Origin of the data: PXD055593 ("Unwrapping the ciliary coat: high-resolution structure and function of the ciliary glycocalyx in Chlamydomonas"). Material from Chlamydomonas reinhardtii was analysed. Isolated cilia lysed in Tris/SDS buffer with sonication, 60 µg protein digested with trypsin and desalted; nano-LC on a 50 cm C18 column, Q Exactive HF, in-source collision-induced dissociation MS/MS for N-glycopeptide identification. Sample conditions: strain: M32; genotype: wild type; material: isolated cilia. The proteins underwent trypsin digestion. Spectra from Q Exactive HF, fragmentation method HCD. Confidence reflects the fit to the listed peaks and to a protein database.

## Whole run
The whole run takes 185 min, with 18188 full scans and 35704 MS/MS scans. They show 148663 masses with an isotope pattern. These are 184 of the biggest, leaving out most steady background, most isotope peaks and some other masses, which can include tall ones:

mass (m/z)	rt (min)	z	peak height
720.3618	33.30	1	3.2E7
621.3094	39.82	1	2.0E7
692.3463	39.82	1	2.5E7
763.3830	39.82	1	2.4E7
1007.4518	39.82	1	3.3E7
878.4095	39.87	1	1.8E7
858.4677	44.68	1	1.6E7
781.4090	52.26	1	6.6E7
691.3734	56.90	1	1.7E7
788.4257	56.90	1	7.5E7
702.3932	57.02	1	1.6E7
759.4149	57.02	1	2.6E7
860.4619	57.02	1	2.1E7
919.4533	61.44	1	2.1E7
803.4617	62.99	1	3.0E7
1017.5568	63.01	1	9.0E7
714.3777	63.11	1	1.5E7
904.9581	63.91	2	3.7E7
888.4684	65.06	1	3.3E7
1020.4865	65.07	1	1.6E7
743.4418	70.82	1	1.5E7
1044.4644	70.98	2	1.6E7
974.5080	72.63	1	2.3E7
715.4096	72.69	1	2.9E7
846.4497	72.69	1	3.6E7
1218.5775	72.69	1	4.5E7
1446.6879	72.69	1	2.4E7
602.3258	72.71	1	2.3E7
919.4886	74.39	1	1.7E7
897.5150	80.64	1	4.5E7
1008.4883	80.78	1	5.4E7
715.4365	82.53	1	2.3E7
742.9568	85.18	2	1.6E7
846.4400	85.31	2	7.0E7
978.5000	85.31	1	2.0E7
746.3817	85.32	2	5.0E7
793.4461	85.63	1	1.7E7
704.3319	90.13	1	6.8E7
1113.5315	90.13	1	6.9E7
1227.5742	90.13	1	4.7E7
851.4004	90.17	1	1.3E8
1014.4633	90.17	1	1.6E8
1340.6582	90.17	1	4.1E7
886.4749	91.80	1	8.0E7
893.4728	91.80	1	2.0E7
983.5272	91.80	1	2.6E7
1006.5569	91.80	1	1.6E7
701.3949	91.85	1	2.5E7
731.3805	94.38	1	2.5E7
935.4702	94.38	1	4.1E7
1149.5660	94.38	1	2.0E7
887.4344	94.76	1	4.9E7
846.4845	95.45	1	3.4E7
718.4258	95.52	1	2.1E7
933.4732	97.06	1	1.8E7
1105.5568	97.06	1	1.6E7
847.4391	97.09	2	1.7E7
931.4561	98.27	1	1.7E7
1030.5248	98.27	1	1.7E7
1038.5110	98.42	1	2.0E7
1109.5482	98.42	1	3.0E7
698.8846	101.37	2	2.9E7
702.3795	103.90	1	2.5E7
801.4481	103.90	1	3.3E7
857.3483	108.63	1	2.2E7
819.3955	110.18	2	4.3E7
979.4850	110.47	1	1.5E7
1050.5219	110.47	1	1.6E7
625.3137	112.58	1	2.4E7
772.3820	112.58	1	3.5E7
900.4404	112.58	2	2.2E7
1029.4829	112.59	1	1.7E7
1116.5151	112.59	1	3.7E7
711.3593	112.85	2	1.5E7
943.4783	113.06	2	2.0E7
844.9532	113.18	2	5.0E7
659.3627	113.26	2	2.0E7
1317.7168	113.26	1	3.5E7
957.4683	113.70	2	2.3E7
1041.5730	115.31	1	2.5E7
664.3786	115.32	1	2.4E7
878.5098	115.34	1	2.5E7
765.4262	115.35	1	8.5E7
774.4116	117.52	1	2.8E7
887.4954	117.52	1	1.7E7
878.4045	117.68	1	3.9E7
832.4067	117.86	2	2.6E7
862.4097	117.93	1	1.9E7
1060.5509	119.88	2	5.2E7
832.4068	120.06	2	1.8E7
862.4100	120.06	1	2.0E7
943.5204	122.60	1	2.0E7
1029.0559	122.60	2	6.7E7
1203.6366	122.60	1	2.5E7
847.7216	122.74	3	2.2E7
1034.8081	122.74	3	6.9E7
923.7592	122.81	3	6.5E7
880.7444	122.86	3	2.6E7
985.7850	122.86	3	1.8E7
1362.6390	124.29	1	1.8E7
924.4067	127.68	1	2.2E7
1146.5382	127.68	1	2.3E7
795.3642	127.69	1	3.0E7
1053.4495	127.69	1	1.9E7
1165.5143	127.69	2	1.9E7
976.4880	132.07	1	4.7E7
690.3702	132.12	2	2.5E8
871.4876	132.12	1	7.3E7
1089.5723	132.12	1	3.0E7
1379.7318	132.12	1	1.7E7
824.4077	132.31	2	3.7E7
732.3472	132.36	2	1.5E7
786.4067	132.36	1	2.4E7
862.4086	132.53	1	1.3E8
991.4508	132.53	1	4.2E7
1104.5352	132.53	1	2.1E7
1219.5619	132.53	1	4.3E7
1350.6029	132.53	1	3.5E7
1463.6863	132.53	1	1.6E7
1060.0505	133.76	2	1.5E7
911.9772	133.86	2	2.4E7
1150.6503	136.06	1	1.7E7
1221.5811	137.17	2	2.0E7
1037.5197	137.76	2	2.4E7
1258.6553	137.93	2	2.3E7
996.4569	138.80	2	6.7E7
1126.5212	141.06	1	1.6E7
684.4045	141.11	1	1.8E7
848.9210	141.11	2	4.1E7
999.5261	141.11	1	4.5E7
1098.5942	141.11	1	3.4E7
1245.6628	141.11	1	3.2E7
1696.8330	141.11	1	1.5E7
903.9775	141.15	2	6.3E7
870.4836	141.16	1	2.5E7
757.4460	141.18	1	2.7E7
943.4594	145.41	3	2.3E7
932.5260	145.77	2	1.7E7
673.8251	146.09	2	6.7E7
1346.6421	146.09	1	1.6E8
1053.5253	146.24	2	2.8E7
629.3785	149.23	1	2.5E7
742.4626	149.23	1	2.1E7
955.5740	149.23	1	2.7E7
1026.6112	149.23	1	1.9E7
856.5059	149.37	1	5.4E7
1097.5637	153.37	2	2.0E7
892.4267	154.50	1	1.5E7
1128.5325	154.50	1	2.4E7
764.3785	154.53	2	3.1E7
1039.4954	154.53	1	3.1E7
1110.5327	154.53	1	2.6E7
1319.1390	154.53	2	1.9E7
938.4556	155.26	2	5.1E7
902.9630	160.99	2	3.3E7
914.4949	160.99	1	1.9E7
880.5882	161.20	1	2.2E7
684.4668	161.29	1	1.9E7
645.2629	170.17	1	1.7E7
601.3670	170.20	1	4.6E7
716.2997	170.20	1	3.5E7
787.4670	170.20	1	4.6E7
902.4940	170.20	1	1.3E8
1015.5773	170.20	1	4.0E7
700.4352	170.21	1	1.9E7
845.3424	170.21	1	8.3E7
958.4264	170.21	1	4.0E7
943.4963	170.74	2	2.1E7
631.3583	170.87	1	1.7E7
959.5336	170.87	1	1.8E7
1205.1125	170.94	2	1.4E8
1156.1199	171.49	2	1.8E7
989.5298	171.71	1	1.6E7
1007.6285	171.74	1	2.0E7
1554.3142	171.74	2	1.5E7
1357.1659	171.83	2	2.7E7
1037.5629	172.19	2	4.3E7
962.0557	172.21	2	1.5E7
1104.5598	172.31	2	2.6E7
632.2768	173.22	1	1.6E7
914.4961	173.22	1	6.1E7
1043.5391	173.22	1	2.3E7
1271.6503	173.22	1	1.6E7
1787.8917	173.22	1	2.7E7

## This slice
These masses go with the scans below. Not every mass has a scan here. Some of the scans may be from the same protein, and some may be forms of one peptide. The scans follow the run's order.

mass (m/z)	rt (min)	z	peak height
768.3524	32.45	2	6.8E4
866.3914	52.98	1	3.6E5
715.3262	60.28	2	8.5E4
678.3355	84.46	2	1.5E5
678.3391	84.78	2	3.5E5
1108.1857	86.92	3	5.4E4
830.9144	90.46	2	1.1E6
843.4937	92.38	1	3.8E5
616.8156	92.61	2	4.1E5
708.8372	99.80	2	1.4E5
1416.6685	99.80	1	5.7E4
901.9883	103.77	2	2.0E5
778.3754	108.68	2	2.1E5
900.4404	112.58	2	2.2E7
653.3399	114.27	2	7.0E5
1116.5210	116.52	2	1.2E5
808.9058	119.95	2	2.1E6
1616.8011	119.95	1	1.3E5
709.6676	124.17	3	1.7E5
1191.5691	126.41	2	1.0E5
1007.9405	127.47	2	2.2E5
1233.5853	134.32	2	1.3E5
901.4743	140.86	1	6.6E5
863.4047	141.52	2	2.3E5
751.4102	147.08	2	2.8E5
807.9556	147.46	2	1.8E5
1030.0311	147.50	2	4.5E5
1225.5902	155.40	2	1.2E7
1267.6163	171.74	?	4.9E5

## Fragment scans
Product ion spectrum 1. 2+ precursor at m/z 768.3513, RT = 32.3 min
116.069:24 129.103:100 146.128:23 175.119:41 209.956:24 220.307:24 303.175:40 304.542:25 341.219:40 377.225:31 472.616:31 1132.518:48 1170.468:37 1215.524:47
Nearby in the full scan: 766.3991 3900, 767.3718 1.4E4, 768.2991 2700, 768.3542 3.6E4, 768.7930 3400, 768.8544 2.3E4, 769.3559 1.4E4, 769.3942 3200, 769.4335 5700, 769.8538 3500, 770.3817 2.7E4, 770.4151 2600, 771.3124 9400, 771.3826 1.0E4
Peptide: KQM(ox)LAEEEEEQR, strong, 90%
Source protein: Cilia- and flagella-associated protein 45 (CFAP45, A8I9E8)
Ions assigned:
- 175.12: y(1)
- 303.18: y(2)
- 1132.52: y(9)
- 1215.52: b(10)-H2O

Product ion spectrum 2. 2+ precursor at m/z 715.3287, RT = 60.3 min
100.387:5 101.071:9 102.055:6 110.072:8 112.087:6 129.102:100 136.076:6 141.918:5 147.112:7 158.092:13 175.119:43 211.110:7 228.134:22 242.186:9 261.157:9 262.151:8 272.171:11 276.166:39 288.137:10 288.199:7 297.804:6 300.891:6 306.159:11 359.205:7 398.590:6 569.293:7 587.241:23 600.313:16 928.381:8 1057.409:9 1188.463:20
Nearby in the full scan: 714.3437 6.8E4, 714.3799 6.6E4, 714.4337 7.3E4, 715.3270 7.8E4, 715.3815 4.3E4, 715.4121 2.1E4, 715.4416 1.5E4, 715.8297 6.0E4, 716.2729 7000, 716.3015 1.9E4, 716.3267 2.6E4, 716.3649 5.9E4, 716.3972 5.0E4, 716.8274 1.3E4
Peptide: LKMEQDSYEMR, very strong, 98%
Source protein: Uncharacterized protein (CHLRE_17g703850v5, A8IPZ5)
Ions assigned:
- 175.12: y(1)
- 306.16: y(2)
- 928.38: y(7)
- 1188.46: y(9)
- 242.19: b(2)
- 158.09: y(1)-NH3
- 101.07: imm Q
- 102.06: imm E
- 112.09: imm R-NH3
- 136.08: imm Y

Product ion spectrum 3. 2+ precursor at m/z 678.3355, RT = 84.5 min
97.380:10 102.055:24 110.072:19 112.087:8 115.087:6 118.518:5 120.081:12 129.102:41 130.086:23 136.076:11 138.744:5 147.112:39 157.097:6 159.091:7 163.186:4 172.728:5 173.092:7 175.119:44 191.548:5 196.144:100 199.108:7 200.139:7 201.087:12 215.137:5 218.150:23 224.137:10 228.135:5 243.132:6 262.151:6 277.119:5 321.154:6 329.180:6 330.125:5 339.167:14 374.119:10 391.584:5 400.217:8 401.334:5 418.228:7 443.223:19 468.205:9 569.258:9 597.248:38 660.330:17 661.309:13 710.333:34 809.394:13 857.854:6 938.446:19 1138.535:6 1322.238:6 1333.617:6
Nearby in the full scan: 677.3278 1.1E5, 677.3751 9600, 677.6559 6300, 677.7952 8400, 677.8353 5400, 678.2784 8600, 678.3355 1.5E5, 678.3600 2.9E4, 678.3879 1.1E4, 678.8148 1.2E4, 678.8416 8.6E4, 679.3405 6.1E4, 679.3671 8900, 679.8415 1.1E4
Peptide: QID(-h2o)EELVEAEAK, moderate, 65% or QIDEELVEAE(-h2o)AK, very weak, 10% or QIDEELVE(-h2o)AEAK, very weak, 10% or none of these, very weak, 15%
Too few site-determining ions to place the modification firmly.
Source protein: Uncharacterized protein (CHLRE_17g703850v5, A8IPZ5), if the peptide is right
Ions assigned (first sequence):
- 147.11: y(1)
- 218.15: y(2)
- 418.23: y(4)
- 339.17: b(3)
- 468.21: b(4)
- 597.25: b(5)
- 710.33: b(6)
- 809.39: b(7)
- 938.45: b(8)
- 1138.54: b(10)
- 129.10: y(1)-H2O
- 130.09: y(1)-NH3
- 200.14: y(2)-H2O
- 329.18: y(3)-H2O
- 400.22: y(4)-H2O
- 224.14: b(2)-H2O
- 321.15: b(3)-H2O
- 569.26: a(5)
- 102.06: imm E

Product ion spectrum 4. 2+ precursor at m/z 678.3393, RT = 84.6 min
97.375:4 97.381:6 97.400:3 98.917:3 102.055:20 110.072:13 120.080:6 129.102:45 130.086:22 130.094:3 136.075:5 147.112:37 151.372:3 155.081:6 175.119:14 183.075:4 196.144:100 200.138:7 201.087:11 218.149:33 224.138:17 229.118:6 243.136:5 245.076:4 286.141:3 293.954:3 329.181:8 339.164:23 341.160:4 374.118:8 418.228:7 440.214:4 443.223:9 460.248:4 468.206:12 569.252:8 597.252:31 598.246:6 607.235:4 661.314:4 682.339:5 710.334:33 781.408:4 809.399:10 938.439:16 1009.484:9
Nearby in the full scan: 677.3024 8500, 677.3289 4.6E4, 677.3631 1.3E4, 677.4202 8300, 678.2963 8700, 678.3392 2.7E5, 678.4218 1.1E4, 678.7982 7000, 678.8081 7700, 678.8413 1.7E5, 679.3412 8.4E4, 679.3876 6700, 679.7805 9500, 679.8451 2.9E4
Peptide: QIDEELVE(-h2o)AEAK, very weak, 30% or QID(-h2o)EELVEAEAK, very weak, 25% or QIDEE(-h2o)LVEAEAK, very weak, 10% or QIDE(-h2o)ELVEAEAK, very weak, 5% or none of these, very weak, 30%
Too few site-determining ions to place the modification firmly.
Source protein: Uncharacterized protein (CHLRE_17g703850v5, A8IPZ5), if the peptide is right
Ions assigned (first sequence):
- 147.11: y(1)
- 218.15: y(2)
- 418.23: y(4)
- 938.44: b(8)
- 1009.48: b(9)
- 129.10: y(1)-H2O
- 130.09: y(1)-NH3
- 200.14: y(2)-H2O
- 224.14: b(2)-H2O
- 339.16: b(3)-H2O
- 468.21: b(4)-H2O
- 597.25: b(5)-H2O
- 710.33: b(6)-H2O
- 809.40: b(7)-H2O
- 329.18: a(3)
- 155.08: E(-h2o)A-CO internal
- 183.08: E(-h2o)A internal
- 201.09: AE internal
- 229.12: ID internal
- 245.08: DE internal
- 374.12: DEE internal
- 102.06: imm E

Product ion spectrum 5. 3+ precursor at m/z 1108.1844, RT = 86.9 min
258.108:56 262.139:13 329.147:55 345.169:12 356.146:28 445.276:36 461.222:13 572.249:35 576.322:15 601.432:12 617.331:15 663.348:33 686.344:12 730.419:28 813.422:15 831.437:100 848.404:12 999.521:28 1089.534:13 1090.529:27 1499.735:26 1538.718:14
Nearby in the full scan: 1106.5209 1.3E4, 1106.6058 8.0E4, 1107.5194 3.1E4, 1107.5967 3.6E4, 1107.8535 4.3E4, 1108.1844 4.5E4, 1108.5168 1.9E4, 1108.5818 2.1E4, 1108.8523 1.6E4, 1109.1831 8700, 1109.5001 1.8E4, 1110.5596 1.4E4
Peptide: DAAAVEAPEEAAGSDTAAGHGVDQTPGDISQVQR selected as M+2, weak, 60% or none of these, weak, 40%
Source protein: Flagellar associated protein (CHLRE_02g077600v5, A0A2K3E0D7), if the peptide is right
Ions assigned:
- 617.33: y(5)
- 730.42: y(6)
- 999.52: y(9)
- 1499.74: y(14)
- 258.11: b(3)
- 329.15: b(4)
- 356.15: PEE internal

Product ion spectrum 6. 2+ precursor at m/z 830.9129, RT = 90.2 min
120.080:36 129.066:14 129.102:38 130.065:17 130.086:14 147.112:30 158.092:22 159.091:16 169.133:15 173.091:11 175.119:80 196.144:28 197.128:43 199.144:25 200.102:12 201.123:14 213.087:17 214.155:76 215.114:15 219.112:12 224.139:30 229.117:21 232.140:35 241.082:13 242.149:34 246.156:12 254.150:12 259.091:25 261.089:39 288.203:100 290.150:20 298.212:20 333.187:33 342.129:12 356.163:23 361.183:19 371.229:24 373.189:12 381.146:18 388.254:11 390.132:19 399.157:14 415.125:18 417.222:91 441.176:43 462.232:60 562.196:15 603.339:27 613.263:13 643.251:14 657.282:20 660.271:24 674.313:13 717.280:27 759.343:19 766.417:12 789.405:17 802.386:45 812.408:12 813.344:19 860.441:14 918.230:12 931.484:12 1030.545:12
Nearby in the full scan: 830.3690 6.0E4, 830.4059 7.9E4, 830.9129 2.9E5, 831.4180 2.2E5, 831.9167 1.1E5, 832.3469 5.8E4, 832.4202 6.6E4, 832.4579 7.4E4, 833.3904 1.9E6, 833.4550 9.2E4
Peptide: QLMEEVAAANSEQIK, very strong, 99%
Source protein: Cilia- and flagella-associated protein 45 (CFAP45, A8I9E8)
Ions assigned:
- 147.11: y(1)
- 388.25: y(3)
- 789.41: y(7)
- 860.44: y(8)
- 931.48: y(9)
- 1030.55: y(10)
- 242.15: b(2)
- 373.19: b(3)
- 129.10: y(1)-H2O
- 130.09: y(1)-NH3
- 371.23: y(3)-NH3
- 224.14: b(2)-H2O
- 356.16: b(3)-NH3
- 613.26: b(5)-H2O
- 214.16: a(2)

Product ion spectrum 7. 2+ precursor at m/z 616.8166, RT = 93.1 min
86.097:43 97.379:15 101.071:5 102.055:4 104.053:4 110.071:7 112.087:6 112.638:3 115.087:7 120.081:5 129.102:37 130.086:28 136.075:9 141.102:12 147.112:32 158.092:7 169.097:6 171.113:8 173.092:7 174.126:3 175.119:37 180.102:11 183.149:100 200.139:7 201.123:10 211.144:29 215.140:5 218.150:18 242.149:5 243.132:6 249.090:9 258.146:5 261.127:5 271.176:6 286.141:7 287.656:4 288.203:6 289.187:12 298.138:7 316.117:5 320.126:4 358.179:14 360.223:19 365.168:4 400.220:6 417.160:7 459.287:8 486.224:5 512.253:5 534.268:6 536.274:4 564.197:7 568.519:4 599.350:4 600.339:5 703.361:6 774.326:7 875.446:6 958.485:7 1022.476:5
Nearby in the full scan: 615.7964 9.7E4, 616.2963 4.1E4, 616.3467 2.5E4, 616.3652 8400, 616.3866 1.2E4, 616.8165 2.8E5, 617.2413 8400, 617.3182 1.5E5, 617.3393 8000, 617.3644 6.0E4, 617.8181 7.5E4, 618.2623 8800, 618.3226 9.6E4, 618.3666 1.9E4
Peptide: PIM(ox)TAEDVAAAK, very strong, 99%
Source protein: Cilia- and flagella-associated protein 45 (CFAP45, A8I9E8)
Ions assigned:
- 147.11: y(1)
- 218.15: y(2)
- 289.19: y(3)
- 360.22: y(4)
- 703.36: y(7)
- 875.45: y(9)
- 1022.48: y(10)
- 211.14: b(2)
- 358.18: b(3)
- 774.33: b(7)
- 129.10: y(1)-H2O
- 130.09: y(1)-NH3
- 200.14: y(2)-H2O
- 201.12: y(2)-NH3
- 271.18: y(3)-H2O
- 958.49: y(10)-CH4SO
- 512.25: b(5)-H2O
- 183.15: a(2)
- 171.11: VA internal
- 173.09: TA internal
- 242.15: VAA internal
- 249.09: M(ox)T internal
- 261.13: IM(ox) internal
- 286.14: DVA internal
- 320.13: M(ox)TA internal
- 417.16: TAED internal
- 86.10: imm L/I
- 102.06: imm E
- 104.05: imm M

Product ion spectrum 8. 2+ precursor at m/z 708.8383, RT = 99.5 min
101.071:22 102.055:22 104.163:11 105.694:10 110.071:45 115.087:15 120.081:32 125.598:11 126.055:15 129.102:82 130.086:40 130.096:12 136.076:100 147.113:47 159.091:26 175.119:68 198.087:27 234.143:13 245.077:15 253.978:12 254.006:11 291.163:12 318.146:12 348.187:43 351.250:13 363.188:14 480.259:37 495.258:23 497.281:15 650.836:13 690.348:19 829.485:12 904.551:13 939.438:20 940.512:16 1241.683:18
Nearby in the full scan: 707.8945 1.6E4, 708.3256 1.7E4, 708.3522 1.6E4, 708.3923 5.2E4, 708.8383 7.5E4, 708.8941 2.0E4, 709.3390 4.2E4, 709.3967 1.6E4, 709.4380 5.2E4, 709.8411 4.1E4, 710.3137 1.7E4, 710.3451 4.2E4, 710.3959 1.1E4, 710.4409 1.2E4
Peptide: QSYVDESLFGGSK, very strong, 99%
Source protein: Cilia- and flagella-associated protein 45 (CFAP45, A8I9E8)
Ions assigned:
- 147.11: y(1)
- 234.14: y(2)
- 291.16: y(3)
- 348.19: y(4)
- 495.26: y(5)
- 939.44: y(9)
- 129.10: y(1)-H2O
- 130.09: y(1)-NH3
- 198.09: b(2)-H2O
- 101.07: a(1)
- 245.08: DE internal
- 102.06: imm E
- 120.08: imm F
- 136.08: imm Y

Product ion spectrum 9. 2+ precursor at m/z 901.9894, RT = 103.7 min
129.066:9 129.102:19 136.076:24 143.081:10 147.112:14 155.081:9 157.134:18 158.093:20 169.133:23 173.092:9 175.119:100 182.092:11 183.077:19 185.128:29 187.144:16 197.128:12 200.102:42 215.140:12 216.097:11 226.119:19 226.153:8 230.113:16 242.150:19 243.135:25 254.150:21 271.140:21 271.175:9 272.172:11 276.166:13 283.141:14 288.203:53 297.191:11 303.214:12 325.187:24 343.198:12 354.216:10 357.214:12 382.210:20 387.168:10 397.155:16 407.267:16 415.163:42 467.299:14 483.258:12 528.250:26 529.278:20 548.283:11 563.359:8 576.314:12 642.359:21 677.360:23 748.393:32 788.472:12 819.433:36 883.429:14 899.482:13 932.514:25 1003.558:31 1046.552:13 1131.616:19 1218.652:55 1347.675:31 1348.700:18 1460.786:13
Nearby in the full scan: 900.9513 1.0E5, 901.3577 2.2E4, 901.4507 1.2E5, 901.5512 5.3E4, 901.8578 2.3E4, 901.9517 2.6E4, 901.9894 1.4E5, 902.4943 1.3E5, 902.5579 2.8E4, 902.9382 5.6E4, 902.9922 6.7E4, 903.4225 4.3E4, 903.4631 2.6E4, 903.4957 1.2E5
Peptide: LAGTLESQALAATTAQTR, very strong, 99%
Source protein: Flagellar associated protein (CHLRE_02g077600v5, A0A2K3E0D7)
Ions assigned:
- 175.12: y(1)
- 276.17: y(2)
- 576.31: y(5)
- 677.36: y(6)
- 748.39: y(7)
- 819.43: y(8)
- 932.51: y(9)
- 1003.56: y(10)
- 1131.62: y(11)
- 1218.65: y(12)
- 1347.68: y(13)
- 1460.79: y(14)
- 185.13: b(2)
- 242.15: b(3)
- 343.20: b(4)
- 158.09: y(1)-NH3
- 325.19: b(4)-H2O
- 157.13: a(2)
- 230.11: AGT internal
- 357.21: LAAT internal

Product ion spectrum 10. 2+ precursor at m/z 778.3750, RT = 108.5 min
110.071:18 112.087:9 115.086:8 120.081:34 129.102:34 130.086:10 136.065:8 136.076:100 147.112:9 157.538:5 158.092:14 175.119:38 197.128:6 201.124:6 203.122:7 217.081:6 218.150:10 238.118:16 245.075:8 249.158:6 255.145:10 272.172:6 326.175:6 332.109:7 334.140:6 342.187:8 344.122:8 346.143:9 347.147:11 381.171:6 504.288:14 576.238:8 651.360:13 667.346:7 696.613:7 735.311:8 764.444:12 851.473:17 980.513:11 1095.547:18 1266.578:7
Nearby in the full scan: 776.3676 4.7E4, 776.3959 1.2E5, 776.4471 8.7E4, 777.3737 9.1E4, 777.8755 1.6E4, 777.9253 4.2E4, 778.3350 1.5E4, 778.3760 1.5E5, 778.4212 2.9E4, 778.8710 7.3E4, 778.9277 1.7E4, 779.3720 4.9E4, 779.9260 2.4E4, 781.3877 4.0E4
Peptide: (pyro)-QSYVDESLFGGSKR, very strong, 99%
Source protein: Cilia- and flagella-associated protein 45 (CFAP45, A8I9E8)
Ions assigned:
- 175.12: y(1)
- 504.29: y(5)
- 651.36: y(6)
- 764.44: y(7)
- 851.47: y(8)
- 980.51: y(9)
- 1095.55: y(10)
- 576.24: b(5)
- 158.09: y(1)-NH3
- 344.12: b(3)-H2O
- 334.14: a(3)
- 201.12: SL internal
- 217.08: ES internal
- 245.08: DE internal
- 332.11: DES internal
- 112.09: imm R-NH3
- 120.08: imm F
- 136.08: imm Y

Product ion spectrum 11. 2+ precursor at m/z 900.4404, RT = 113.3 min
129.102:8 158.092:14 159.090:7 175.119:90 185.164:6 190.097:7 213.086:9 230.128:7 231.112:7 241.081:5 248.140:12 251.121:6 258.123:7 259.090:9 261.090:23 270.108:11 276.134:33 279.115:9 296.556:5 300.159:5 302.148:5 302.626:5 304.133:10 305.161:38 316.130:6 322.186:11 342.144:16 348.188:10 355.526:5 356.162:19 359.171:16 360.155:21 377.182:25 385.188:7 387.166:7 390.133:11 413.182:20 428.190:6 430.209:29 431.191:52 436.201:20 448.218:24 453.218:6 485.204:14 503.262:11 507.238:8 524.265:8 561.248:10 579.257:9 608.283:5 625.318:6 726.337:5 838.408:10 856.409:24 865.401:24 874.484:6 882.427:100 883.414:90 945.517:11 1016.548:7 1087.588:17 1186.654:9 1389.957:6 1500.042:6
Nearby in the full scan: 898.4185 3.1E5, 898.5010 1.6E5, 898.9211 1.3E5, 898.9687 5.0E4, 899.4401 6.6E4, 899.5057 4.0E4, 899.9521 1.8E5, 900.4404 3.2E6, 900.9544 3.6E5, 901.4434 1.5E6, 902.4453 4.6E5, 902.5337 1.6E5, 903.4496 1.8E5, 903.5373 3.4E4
Peptide: (pyro)-QLMEEVAAANSEQIKR, strong, 85% or none of these, very weak, 15%
Source protein: Cilia- and flagella-associated protein 45 (CFAP45, A8I9E8)
Ions assigned:
- 175.12: y(1)
- 874.48: y(7)
- 945.52: y(8)
- 1016.55: y(9)
- 1087.59: y(10)
- 1186.65: y(11)
- 356.16: b(3)
- 485.20: b(4)
- 158.09: y(1)-NH3

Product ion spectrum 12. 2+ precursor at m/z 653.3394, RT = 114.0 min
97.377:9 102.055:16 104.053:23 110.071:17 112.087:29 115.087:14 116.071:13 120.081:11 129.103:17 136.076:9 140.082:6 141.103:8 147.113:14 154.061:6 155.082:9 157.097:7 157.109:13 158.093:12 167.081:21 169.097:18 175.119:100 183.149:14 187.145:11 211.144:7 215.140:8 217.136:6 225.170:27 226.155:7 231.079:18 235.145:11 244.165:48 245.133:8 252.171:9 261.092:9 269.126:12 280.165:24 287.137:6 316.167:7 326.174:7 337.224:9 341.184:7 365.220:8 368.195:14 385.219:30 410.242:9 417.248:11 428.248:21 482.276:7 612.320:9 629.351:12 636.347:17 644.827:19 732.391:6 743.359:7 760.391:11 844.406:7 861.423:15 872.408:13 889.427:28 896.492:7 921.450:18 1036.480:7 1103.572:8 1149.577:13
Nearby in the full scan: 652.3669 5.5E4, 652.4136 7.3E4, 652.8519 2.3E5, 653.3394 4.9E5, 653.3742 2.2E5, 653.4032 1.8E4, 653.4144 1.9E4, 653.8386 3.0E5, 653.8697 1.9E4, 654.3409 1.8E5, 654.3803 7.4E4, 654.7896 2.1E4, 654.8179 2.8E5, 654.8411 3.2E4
Peptide: RLDLMMEIER, very strong, 99%
Source protein: Cilia- and flagella-associated protein 45 (CFAP45, A8I9E8)
Ions assigned:
- 175.12: y(1)
- 417.25: y(3)
- 921.45: y(7)
- 1036.48: y(8)
- 1149.58: y(9)
- 385.22: b(3)
- 629.35: b(5)
- 760.39: b(6)
- 889.43: b(7)
- 157.11: y(1)-H2O
- 158.09: y(1)-NH3
- 287.14: y(2)-NH3
- 368.20: b(3)-NH3
- 612.32: b(5)-NH3
- 743.36: b(6)-NH3
- 872.41: b(7)-NH3
- 732.39: a(6)
- 644.83: parent-NH3++
- 102.06: imm E
- 104.05: imm M
- 112.09: imm R-NH3

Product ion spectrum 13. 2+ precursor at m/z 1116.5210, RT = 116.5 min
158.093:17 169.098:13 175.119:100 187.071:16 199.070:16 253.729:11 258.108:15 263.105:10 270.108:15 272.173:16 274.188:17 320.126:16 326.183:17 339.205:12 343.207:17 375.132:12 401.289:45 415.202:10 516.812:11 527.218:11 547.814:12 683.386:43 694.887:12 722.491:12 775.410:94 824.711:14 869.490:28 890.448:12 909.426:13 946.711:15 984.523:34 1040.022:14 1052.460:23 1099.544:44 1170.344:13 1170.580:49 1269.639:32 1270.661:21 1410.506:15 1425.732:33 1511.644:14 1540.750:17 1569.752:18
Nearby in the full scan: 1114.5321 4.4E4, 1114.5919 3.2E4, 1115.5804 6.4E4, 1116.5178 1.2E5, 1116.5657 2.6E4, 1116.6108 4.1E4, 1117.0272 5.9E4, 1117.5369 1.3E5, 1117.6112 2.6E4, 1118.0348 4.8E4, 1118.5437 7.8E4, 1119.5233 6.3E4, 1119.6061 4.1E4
Peptide: DTAGEAFDGVVADDVSPGVSPAR, strong, 90%
Source protein: Flagellar associated protein (CHLRE_02g077600v5, A0A2K3E0D7)
Ions assigned:
- 175.12: y(1)
- 343.21: y(3)
- 683.39: y(7)
- 869.49: y(9)
- 984.52: y(10)
- 1099.54: y(11)
- 1170.58: y(12)
- 1269.64: y(13)
- 1425.73: y(15)
- 1540.75: y(16)
- 158.09: y(1)-NH3
- 326.18: y(3)-NH3
- 199.07: b(2)-H2O
- 270.11: b(3)-H2O
- 527.22: b(6)-H2O
- 169.10: PA internal
- 187.07: GE internal
- 258.11: AGE internal
- 263.11: FD internal
- 320.13: FDG internal

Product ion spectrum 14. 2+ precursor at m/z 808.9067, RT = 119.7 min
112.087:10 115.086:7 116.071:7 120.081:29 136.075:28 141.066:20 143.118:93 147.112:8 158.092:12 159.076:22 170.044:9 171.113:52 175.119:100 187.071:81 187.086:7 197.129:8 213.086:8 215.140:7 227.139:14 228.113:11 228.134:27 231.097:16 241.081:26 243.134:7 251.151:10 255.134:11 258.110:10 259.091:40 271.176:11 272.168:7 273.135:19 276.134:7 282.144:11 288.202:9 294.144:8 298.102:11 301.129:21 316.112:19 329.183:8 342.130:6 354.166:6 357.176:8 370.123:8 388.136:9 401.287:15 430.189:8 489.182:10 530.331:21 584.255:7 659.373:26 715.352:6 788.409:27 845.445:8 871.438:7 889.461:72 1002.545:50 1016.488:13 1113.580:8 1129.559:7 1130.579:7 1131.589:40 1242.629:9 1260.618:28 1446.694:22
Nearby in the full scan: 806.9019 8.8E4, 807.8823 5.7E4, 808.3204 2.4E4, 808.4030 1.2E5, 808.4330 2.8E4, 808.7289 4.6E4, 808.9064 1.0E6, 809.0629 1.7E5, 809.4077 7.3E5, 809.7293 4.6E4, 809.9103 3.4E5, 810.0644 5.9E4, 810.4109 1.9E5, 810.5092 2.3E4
Peptide: GLGEEELTEEELLR, very strong, 99%
Source protein: Uncharacterized protein (CHLRE_17g703850v5, A8IPZ5)
Ions assigned:
- 175.12: y(1)
- 288.20: y(2)
- 401.29: y(3)
- 530.33: y(4)
- 659.37: y(5)
- 788.41: y(6)
- 889.46: y(7)
- 1002.55: y(8)
- 1131.59: y(9)
- 1446.69: y(12)
- 171.11: b(2)
- 228.13: b(3)
- 357.18: b(4)
- 158.09: y(1)-NH3
- 271.18: y(2)-NH3
- 1113.58: y(9)-H2O
- 1242.63: y(10)-H2O
- 143.12: a(2)
- 329.18: a(4)
- 159.08: GE-CO internal
- 187.07: GE internal
- 197.13: LT-H2O internal
- 213.09: TE-H2O internal
- 215.14: LT internal
- 231.10: TE internal
- 241.08: EE-H2O internal
- 243.13: EL internal
- 259.09: EE internal
- 298.10: GEE-H2O internal
- 316.11: GEE internal
- 370.12: EEE-H2O internal
- 388.14: EEE internal
- 489.18: TEEE internal
- 112.09: imm R-NH3

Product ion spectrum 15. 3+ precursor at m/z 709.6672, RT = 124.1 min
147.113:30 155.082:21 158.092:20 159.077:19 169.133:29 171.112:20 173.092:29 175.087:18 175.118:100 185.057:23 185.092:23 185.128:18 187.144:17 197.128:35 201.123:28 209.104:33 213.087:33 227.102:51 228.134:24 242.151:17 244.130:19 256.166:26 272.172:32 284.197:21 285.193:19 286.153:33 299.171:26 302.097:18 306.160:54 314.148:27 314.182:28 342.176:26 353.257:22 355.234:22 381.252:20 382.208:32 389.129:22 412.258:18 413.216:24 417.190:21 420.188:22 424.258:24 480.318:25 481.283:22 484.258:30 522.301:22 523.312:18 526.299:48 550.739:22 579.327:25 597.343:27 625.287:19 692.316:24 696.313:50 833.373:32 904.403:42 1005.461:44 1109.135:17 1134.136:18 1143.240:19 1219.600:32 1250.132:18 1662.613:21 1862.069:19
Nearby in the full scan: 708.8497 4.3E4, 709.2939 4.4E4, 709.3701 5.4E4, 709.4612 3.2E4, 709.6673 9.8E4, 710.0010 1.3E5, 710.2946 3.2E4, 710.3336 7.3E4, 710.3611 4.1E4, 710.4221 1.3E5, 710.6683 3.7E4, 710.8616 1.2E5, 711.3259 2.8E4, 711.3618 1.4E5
Peptide: KDSADDLYTLTAHFNEMR, strong, 90%
Source protein: Uncharacterized protein (CHLRE_17g703850v5, A8IPZ5)
Ions assigned:
- 175.12: y(1)
- 306.16: y(2)
- 696.31: y(5)
- 833.37: y(6)
- 417.19: y(6)++
- 904.40: y(7)
- 1005.46: y(8)
- 1219.60: y(10)
- 244.13: b(2)
- 158.09: y(1)-NH3
- 227.10: b(2)-NH3
- 302.10: ADD internal
- 389.13: DSAD internal

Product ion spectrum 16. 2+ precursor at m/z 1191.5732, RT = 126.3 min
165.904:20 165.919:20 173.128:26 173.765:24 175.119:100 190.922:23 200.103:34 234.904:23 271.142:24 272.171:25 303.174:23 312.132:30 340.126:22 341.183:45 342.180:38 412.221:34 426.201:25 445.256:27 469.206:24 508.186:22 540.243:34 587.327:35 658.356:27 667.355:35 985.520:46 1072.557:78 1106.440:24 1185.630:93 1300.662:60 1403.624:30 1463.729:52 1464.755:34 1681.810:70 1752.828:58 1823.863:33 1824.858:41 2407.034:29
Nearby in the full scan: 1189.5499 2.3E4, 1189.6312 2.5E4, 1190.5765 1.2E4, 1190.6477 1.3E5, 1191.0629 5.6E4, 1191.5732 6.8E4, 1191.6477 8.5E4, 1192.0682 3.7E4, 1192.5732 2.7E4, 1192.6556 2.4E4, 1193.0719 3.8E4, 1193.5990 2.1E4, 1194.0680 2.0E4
Peptide: SLGGDGAAASMYDLSGAGAAAAAAAQR selected as M+1, very strong, 99%
Source protein: Flagellar associated protein (CHLRE_02g077600v5, A0A2K3E0D7)
Ions assigned:
- 175.12: y(1)
- 303.17: y(2)
- 445.26: y(4)
- 587.33: y(6)
- 658.36: y(7)
- 985.52: y(12)
- 1072.56: y(13)
- 1185.63: y(14)
- 1300.66: y(15)
- 1463.73: y(16)
- 1681.81: y(18)
- 1752.83: y(19)
- 1823.86: y(20)
- 469.21: b(6)-H2O
- 540.24: b(7)-H2O
- 173.13: a(2)
- 200.10: AQ internal
- 271.14: AAQ internal
- 342.18: AAAQ internal
- 1824.86: y(20) 13C

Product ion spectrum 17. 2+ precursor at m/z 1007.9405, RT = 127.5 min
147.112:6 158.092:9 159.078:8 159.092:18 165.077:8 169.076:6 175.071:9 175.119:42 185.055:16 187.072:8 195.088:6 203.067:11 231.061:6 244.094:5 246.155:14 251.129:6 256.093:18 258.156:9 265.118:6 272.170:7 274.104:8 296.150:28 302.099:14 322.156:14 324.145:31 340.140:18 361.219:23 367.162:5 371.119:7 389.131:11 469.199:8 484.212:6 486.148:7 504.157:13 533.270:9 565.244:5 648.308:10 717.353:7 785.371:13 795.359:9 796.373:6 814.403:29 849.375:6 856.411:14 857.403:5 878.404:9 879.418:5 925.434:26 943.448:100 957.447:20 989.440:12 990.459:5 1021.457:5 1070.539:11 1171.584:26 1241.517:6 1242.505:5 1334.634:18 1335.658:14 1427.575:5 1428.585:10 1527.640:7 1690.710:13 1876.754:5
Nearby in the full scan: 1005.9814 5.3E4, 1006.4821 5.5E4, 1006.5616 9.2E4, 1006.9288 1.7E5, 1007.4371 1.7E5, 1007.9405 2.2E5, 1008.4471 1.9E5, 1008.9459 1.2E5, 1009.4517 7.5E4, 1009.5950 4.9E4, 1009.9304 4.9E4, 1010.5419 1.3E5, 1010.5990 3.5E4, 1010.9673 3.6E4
Peptide: DSADDLYTLTAHFNEM(ox)R, very strong, 99%
Source protein: Uncharacterized protein (CHLRE_17g703850v5, A8IPZ5)
Ions assigned:
- 175.12: y(1)
- 322.16: y(2)
- 565.24: y(4)
- 849.38: y(6)
- 1021.46: y(8)
- 203.07: b(2)
- 274.10: b(3)
- 389.13: b(4)
- 504.16: b(5)
- 158.09: y(1)-NH3
- 258.16: y(2)-CH4SO
- 648.31: y(5)-CH4SO
- 785.37: y(6)-CH4SO
- 856.41: y(7)-CH4SO
- 1070.54: y(9)-CH4SO
- 1171.58: y(10)-CH4SO
- 185.06: b(2)-H2O
- 256.09: b(3)-H2O
- 371.12: b(4)-H2O
- 486.15: b(5)-H2O
- 175.07: a(2)
- 302.10: ADD internal

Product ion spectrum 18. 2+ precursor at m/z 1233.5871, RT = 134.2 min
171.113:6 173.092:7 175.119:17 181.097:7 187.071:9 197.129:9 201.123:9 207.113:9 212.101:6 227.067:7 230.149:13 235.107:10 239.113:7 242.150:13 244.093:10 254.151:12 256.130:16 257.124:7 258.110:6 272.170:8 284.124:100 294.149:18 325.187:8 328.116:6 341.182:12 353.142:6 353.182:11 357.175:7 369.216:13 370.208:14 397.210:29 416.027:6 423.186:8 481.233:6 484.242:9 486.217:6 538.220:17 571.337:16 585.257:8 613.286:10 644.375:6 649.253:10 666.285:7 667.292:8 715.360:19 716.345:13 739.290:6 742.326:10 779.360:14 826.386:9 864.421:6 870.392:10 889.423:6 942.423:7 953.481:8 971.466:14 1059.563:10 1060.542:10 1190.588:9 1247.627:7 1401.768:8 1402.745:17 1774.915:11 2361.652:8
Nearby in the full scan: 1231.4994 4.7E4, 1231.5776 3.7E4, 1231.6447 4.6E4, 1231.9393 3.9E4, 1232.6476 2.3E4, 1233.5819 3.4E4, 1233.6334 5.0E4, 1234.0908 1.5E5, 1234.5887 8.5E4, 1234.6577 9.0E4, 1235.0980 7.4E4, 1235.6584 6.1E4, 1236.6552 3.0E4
Peptide: LTPGELSEEQAYIQQLQDEM(ox)K, strong, 90%
Source protein: Uncharacterized protein (CHLRE_17g703850v5, A8IPZ5)
Ions assigned:
- 294.15: y(2)
- 423.19: y(3)
- 538.22: y(4)
- 666.29: y(5)
- 779.36: y(6)
- 369.22: b(4)
- 230.15: y(2)-CH4SO
- 649.25: y(5)-NH3
- 715.36: y(6)-CH4SO
- 889.42: y(7)-H2O
- 1247.63: y(10)-CH4SO
- 197.13: b(2)-H2O

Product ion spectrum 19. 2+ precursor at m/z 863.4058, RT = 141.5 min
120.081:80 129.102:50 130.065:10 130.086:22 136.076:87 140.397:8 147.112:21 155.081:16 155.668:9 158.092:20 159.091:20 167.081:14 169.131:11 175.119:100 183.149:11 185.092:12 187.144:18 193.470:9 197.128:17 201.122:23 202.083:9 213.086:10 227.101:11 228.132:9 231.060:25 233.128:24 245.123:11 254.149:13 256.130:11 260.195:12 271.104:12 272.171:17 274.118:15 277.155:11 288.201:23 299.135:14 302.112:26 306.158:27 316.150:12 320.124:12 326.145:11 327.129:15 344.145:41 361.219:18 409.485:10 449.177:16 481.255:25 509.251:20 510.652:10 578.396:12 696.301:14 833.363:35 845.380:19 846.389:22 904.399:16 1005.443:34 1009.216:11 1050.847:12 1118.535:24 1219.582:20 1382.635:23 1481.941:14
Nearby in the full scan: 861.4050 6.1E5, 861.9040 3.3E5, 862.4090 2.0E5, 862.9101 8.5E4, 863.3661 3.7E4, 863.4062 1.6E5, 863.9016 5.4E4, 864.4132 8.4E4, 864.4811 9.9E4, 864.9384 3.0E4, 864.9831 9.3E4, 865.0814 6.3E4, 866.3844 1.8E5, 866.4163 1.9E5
Compared with scan 15, the neutral mass is about 401.18 Da lighter. The peaks in common include that scan's y(1), y(2), y(5), y(6), y(7), y(8) and y(10).
Peptide: DDLYTLTAHFNEMR, very strong, 99%
Source protein: Uncharacterized protein (CHLRE_17g703850v5, A8IPZ5)
Ions assigned:
- 175.12: y(1)
- 306.16: y(2)
- 696.30: y(5)
- 833.36: y(6)
- 904.40: y(7)
- 1005.44: y(8)
- 1118.54: y(9)
- 1219.58: y(10)
- 1382.64: y(11)
- 231.06: b(2)
- 344.15: b(3)
- 158.09: y(1)-NH3
- 316.15: a(3)
- 277.16: LY internal
- 120.08: imm F
- 136.08: imm Y

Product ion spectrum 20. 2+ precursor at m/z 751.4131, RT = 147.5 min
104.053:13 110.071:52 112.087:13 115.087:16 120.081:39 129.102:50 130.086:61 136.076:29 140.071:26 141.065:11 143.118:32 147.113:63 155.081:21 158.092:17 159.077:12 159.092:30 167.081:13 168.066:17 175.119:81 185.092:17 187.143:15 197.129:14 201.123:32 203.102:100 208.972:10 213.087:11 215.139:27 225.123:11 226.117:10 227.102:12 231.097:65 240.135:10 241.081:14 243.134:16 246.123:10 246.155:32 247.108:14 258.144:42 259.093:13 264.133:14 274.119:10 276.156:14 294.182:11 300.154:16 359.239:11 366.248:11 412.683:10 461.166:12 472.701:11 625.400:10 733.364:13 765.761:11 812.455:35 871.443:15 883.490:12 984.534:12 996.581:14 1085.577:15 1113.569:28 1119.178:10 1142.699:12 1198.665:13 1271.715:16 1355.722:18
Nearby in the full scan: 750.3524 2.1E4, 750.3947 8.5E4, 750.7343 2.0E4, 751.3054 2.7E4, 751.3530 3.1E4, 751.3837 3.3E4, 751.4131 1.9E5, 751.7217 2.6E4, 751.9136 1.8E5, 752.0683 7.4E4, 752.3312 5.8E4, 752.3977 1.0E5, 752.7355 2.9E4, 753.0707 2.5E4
Peptide: TEEELLRLELEK, very strong, 99%
Source protein: Uncharacterized protein (CHLRE_17g703850v5, A8IPZ5)
Ions assigned:
- 147.11: y(1)
- 276.16: y(2)
- 1142.70: y(9)
- 1271.72: y(10)
- 231.10: b(2)
- 871.44: b(7)
- 984.53: b(8)
- 1113.57: b(9)
- 1355.72: b(11)
- 129.10: y(1)-H2O
- 130.09: y(1)-NH3
- 258.14: y(2)-H2O
- 213.09: b(2)-H2O
- 203.10: a(2)
- 1085.58: a(9)
- 112.09: imm R-NH3

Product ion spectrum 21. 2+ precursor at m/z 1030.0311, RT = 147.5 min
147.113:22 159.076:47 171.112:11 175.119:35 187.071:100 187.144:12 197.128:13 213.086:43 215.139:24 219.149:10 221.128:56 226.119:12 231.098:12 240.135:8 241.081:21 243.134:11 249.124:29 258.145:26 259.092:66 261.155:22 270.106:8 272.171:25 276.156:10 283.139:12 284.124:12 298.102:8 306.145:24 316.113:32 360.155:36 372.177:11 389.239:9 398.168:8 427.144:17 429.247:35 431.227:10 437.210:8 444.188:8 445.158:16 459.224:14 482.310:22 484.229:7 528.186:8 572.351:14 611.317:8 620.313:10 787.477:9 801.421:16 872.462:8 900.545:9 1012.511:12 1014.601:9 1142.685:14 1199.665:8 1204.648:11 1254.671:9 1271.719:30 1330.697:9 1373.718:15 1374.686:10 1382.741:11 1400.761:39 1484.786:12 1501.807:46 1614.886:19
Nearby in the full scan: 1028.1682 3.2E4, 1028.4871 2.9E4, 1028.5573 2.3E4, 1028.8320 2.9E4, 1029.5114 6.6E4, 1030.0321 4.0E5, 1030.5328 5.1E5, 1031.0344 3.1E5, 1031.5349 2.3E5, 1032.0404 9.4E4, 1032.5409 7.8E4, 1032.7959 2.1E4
Against scan 20, the neutral mass is about 557.24 Da heavier. Shared peaks include that scan's y(1), y(2), y(9) and y(10).
Peptide: GEEELTEEELLRLELEK, very strong, 99%
Source protein: Uncharacterized protein (CHLRE_17g703850v5, A8IPZ5)
Ions assigned:
- 147.11: y(1)
- 276.16: y(2)
- 389.24: y(3)
- 787.48: y(6)
- 900.55: y(7)
- 1142.69: y(9)
- 1271.72: y(10)
- 1400.76: y(11)
- 1501.81: y(12)
- 1614.89: y(13)
- 872.46: y(14)++
- 187.07: b(2)
- 316.11: b(3)
- 445.16: b(4)
- 258.15: y(2)-H2O
- 1254.67: y(10)-NH3
- 1382.74: y(11)-H2O
- 1484.79: y(12)-NH3
- 298.10: b(3)-H2O
- 427.14: b(4)-H2O
- 159.08: a(2)
- 372.18: EEL internal

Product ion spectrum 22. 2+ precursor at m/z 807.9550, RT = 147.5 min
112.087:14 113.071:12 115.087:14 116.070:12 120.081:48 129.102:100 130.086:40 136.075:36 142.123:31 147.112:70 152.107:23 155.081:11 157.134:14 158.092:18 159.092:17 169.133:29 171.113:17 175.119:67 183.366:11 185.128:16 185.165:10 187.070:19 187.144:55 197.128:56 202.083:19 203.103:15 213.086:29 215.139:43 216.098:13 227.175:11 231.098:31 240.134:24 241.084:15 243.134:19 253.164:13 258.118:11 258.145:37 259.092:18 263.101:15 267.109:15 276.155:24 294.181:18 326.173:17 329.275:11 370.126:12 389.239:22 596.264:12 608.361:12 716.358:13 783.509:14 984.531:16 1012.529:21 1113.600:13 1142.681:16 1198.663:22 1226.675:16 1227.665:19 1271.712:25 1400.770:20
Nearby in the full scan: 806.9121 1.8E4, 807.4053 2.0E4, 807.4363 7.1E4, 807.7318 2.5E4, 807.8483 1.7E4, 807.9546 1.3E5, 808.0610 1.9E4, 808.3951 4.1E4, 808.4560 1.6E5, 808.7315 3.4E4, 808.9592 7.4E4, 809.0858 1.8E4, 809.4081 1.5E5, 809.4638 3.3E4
Against scan 20, this peptide measures about 113.08 Da heavier. The peaks in common include that scan's y(1), y(2), y(9) and y(10). Shifted by that mass: scan 20's b(7) to 984.53 (b(8) here), b(9) to 1226.68 (b(10) here).
Peptide: LTEEELLRLELEK, very strong, 99%
Source protein: Uncharacterized protein (CHLRE_17g703850v5, A8IPZ5)
Ions assigned:
- 147.11: y(1)
- 276.16: y(2)
- 389.24: y(3)
- 1142.68: y(9)
- 1271.71: y(10)
- 1400.77: y(11)
- 215.14: b(2)
- 984.53: b(8)
- 1226.68: b(10)
- 129.10: y(1)-H2O
- 130.09: y(1)-NH3
- 258.15: y(2)-H2O
- 197.13: b(2)-H2O
- 326.17: b(3)-H2O
- 187.14: a(2)
- 1198.66: a(10)
- 112.09: imm R-NH3

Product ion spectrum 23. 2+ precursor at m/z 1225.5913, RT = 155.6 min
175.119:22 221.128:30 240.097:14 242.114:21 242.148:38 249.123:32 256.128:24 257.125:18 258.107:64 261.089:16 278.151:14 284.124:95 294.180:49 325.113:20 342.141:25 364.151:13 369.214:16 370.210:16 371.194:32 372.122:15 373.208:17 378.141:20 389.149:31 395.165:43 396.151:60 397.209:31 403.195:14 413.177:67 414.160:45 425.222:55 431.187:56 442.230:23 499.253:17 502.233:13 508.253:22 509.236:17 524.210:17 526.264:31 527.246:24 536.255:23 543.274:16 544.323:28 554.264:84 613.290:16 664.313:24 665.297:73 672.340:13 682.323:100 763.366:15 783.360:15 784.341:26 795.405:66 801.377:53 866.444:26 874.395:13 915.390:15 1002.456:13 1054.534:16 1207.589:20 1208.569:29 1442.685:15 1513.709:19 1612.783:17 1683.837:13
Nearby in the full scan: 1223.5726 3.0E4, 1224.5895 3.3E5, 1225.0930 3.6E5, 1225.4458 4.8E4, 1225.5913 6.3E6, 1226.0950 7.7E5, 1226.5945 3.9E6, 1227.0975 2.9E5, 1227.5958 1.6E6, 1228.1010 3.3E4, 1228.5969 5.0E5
Compared with scan 18, this peptide measures about 15.99 Da lighter. The peaks in common include that scan's b(4). Moved by the same mass: scan 18's y(2) to 278.15, y(6) to 763.37.
Peptide: LTPGELSEEQAYIQQLQDEMK, weak, 60% or none of these, weak, 40%
Source protein: Uncharacterized protein (CHLRE_17g703850v5, A8IPZ5), if the peptide is right
Ions assigned:
- 278.15: y(2)
- 763.37: y(6)
- 369.21: b(4)
- 874.40: y(7)-NH3
- 1002.46: y(8)-NH3
- 294.18: b(3)-H2O

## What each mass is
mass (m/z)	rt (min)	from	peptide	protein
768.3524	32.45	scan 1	KQM(ox)LAEEEEEQR	CFAP45
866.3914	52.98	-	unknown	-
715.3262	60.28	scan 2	LKMEQDSYEMR	Uncharacterized protein (A8IPZ5)
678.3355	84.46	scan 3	QID(-h2o)EELVEAEAK (uncertain)	Uncharacterized protein (A8IPZ5), if the peptide is right
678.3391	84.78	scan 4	QIDEELVE(-h2o)AEAK (only a guess)	Uncharacterized protein (A8IPZ5), if the peptide is right
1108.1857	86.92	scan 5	DAAAVEAPEEAAGSDTAAGHGVDQTPGDISQVQR selected as M+2 (uncertain)	Flagellar associated protein (A0A2K3E0D7), if the peptide is right
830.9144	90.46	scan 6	QLMEEVAAANSEQIK	CFAP45
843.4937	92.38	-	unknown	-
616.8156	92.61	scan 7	PIM(ox)TAEDVAAAK	CFAP45
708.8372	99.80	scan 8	QSYVDESLFGGSK	CFAP45
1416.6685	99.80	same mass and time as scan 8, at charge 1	QSYVDESLFGGSK	CFAP45
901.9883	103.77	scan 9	LAGTLESQALAATTAQTR	Flagellar associated protein (A0A2K3E0D7)
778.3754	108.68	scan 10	(pyro)-QSYVDESLFGGSKR	CFAP45
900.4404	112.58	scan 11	(pyro)-QLMEEVAAANSEQIKR	CFAP45
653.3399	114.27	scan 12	RLDLMMEIER	CFAP45
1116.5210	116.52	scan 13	DTAGEAFDGVVADDVSPGVSPAR	Flagellar associated protein (A0A2K3E0D7)
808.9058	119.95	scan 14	GLGEEELTEEELLR	Uncharacterized protein (A8IPZ5)
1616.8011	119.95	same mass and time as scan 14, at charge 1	GLGEEELTEEELLR	Uncharacterized protein (A8IPZ5)
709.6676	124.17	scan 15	KDSADDLYTLTAHFNEMR	Uncharacterized protein (A8IPZ5)
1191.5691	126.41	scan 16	SLGGDGAAASMYDLSGAGAAAAAAAQR selected as M+1	Flagellar associated protein (A0A2K3E0D7)
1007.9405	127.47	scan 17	DSADDLYTLTAHFNEM(ox)R	Uncharacterized protein (A8IPZ5)
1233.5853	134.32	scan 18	LTPGELSEEQAYIQQLQDEM(ox)K	Uncharacterized protein (A8IPZ5)
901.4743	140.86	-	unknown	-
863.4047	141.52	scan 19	DDLYTLTAHFNEMR	Uncharacterized protein (A8IPZ5)
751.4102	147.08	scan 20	TEEELLRLELEK	Uncharacterized protein (A8IPZ5)
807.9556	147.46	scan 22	LTEEELLRLELEK	Uncharacterized protein (A8IPZ5)
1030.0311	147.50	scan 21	GEEELTEEELLRLELEK	Uncharacterized protein (A8IPZ5)
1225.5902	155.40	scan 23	LTPGELSEEQAYIQQLQDEMK (uncertain)	Uncharacterized protein (A8IPZ5), if the peptide is right
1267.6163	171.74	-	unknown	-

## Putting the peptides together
- Scans 1, 6, 7, 8, 10, 11 and 12: 7 peptides of Cilia- and flagella-associated protein 45 (CFAP45, A8I9E8). These scans cover residues 16-29, 73-84, 171-192 and 266-281 of its 501 residues.
- Scans 2, 14, 15, 17, 18, 19, 20, 21 and 22: 9 peptides of Uncharacterized protein (CHLRE_17g703850v5, A8IPZ5). These scans cover residues 76-94, 166-186, 228-245 and 315-325 of its 749 residues. Scans 3, 4 and 23 may belong here too.
- Scans 9, 13 and 16: 3 peptides of Flagellar associated protein (CHLRE_02g077600v5, A0A2K3E0D7). These scans cover residues 65-87, 1126-1143 and 1859-1885 of its 1939 residues. Scan 5 may belong here too.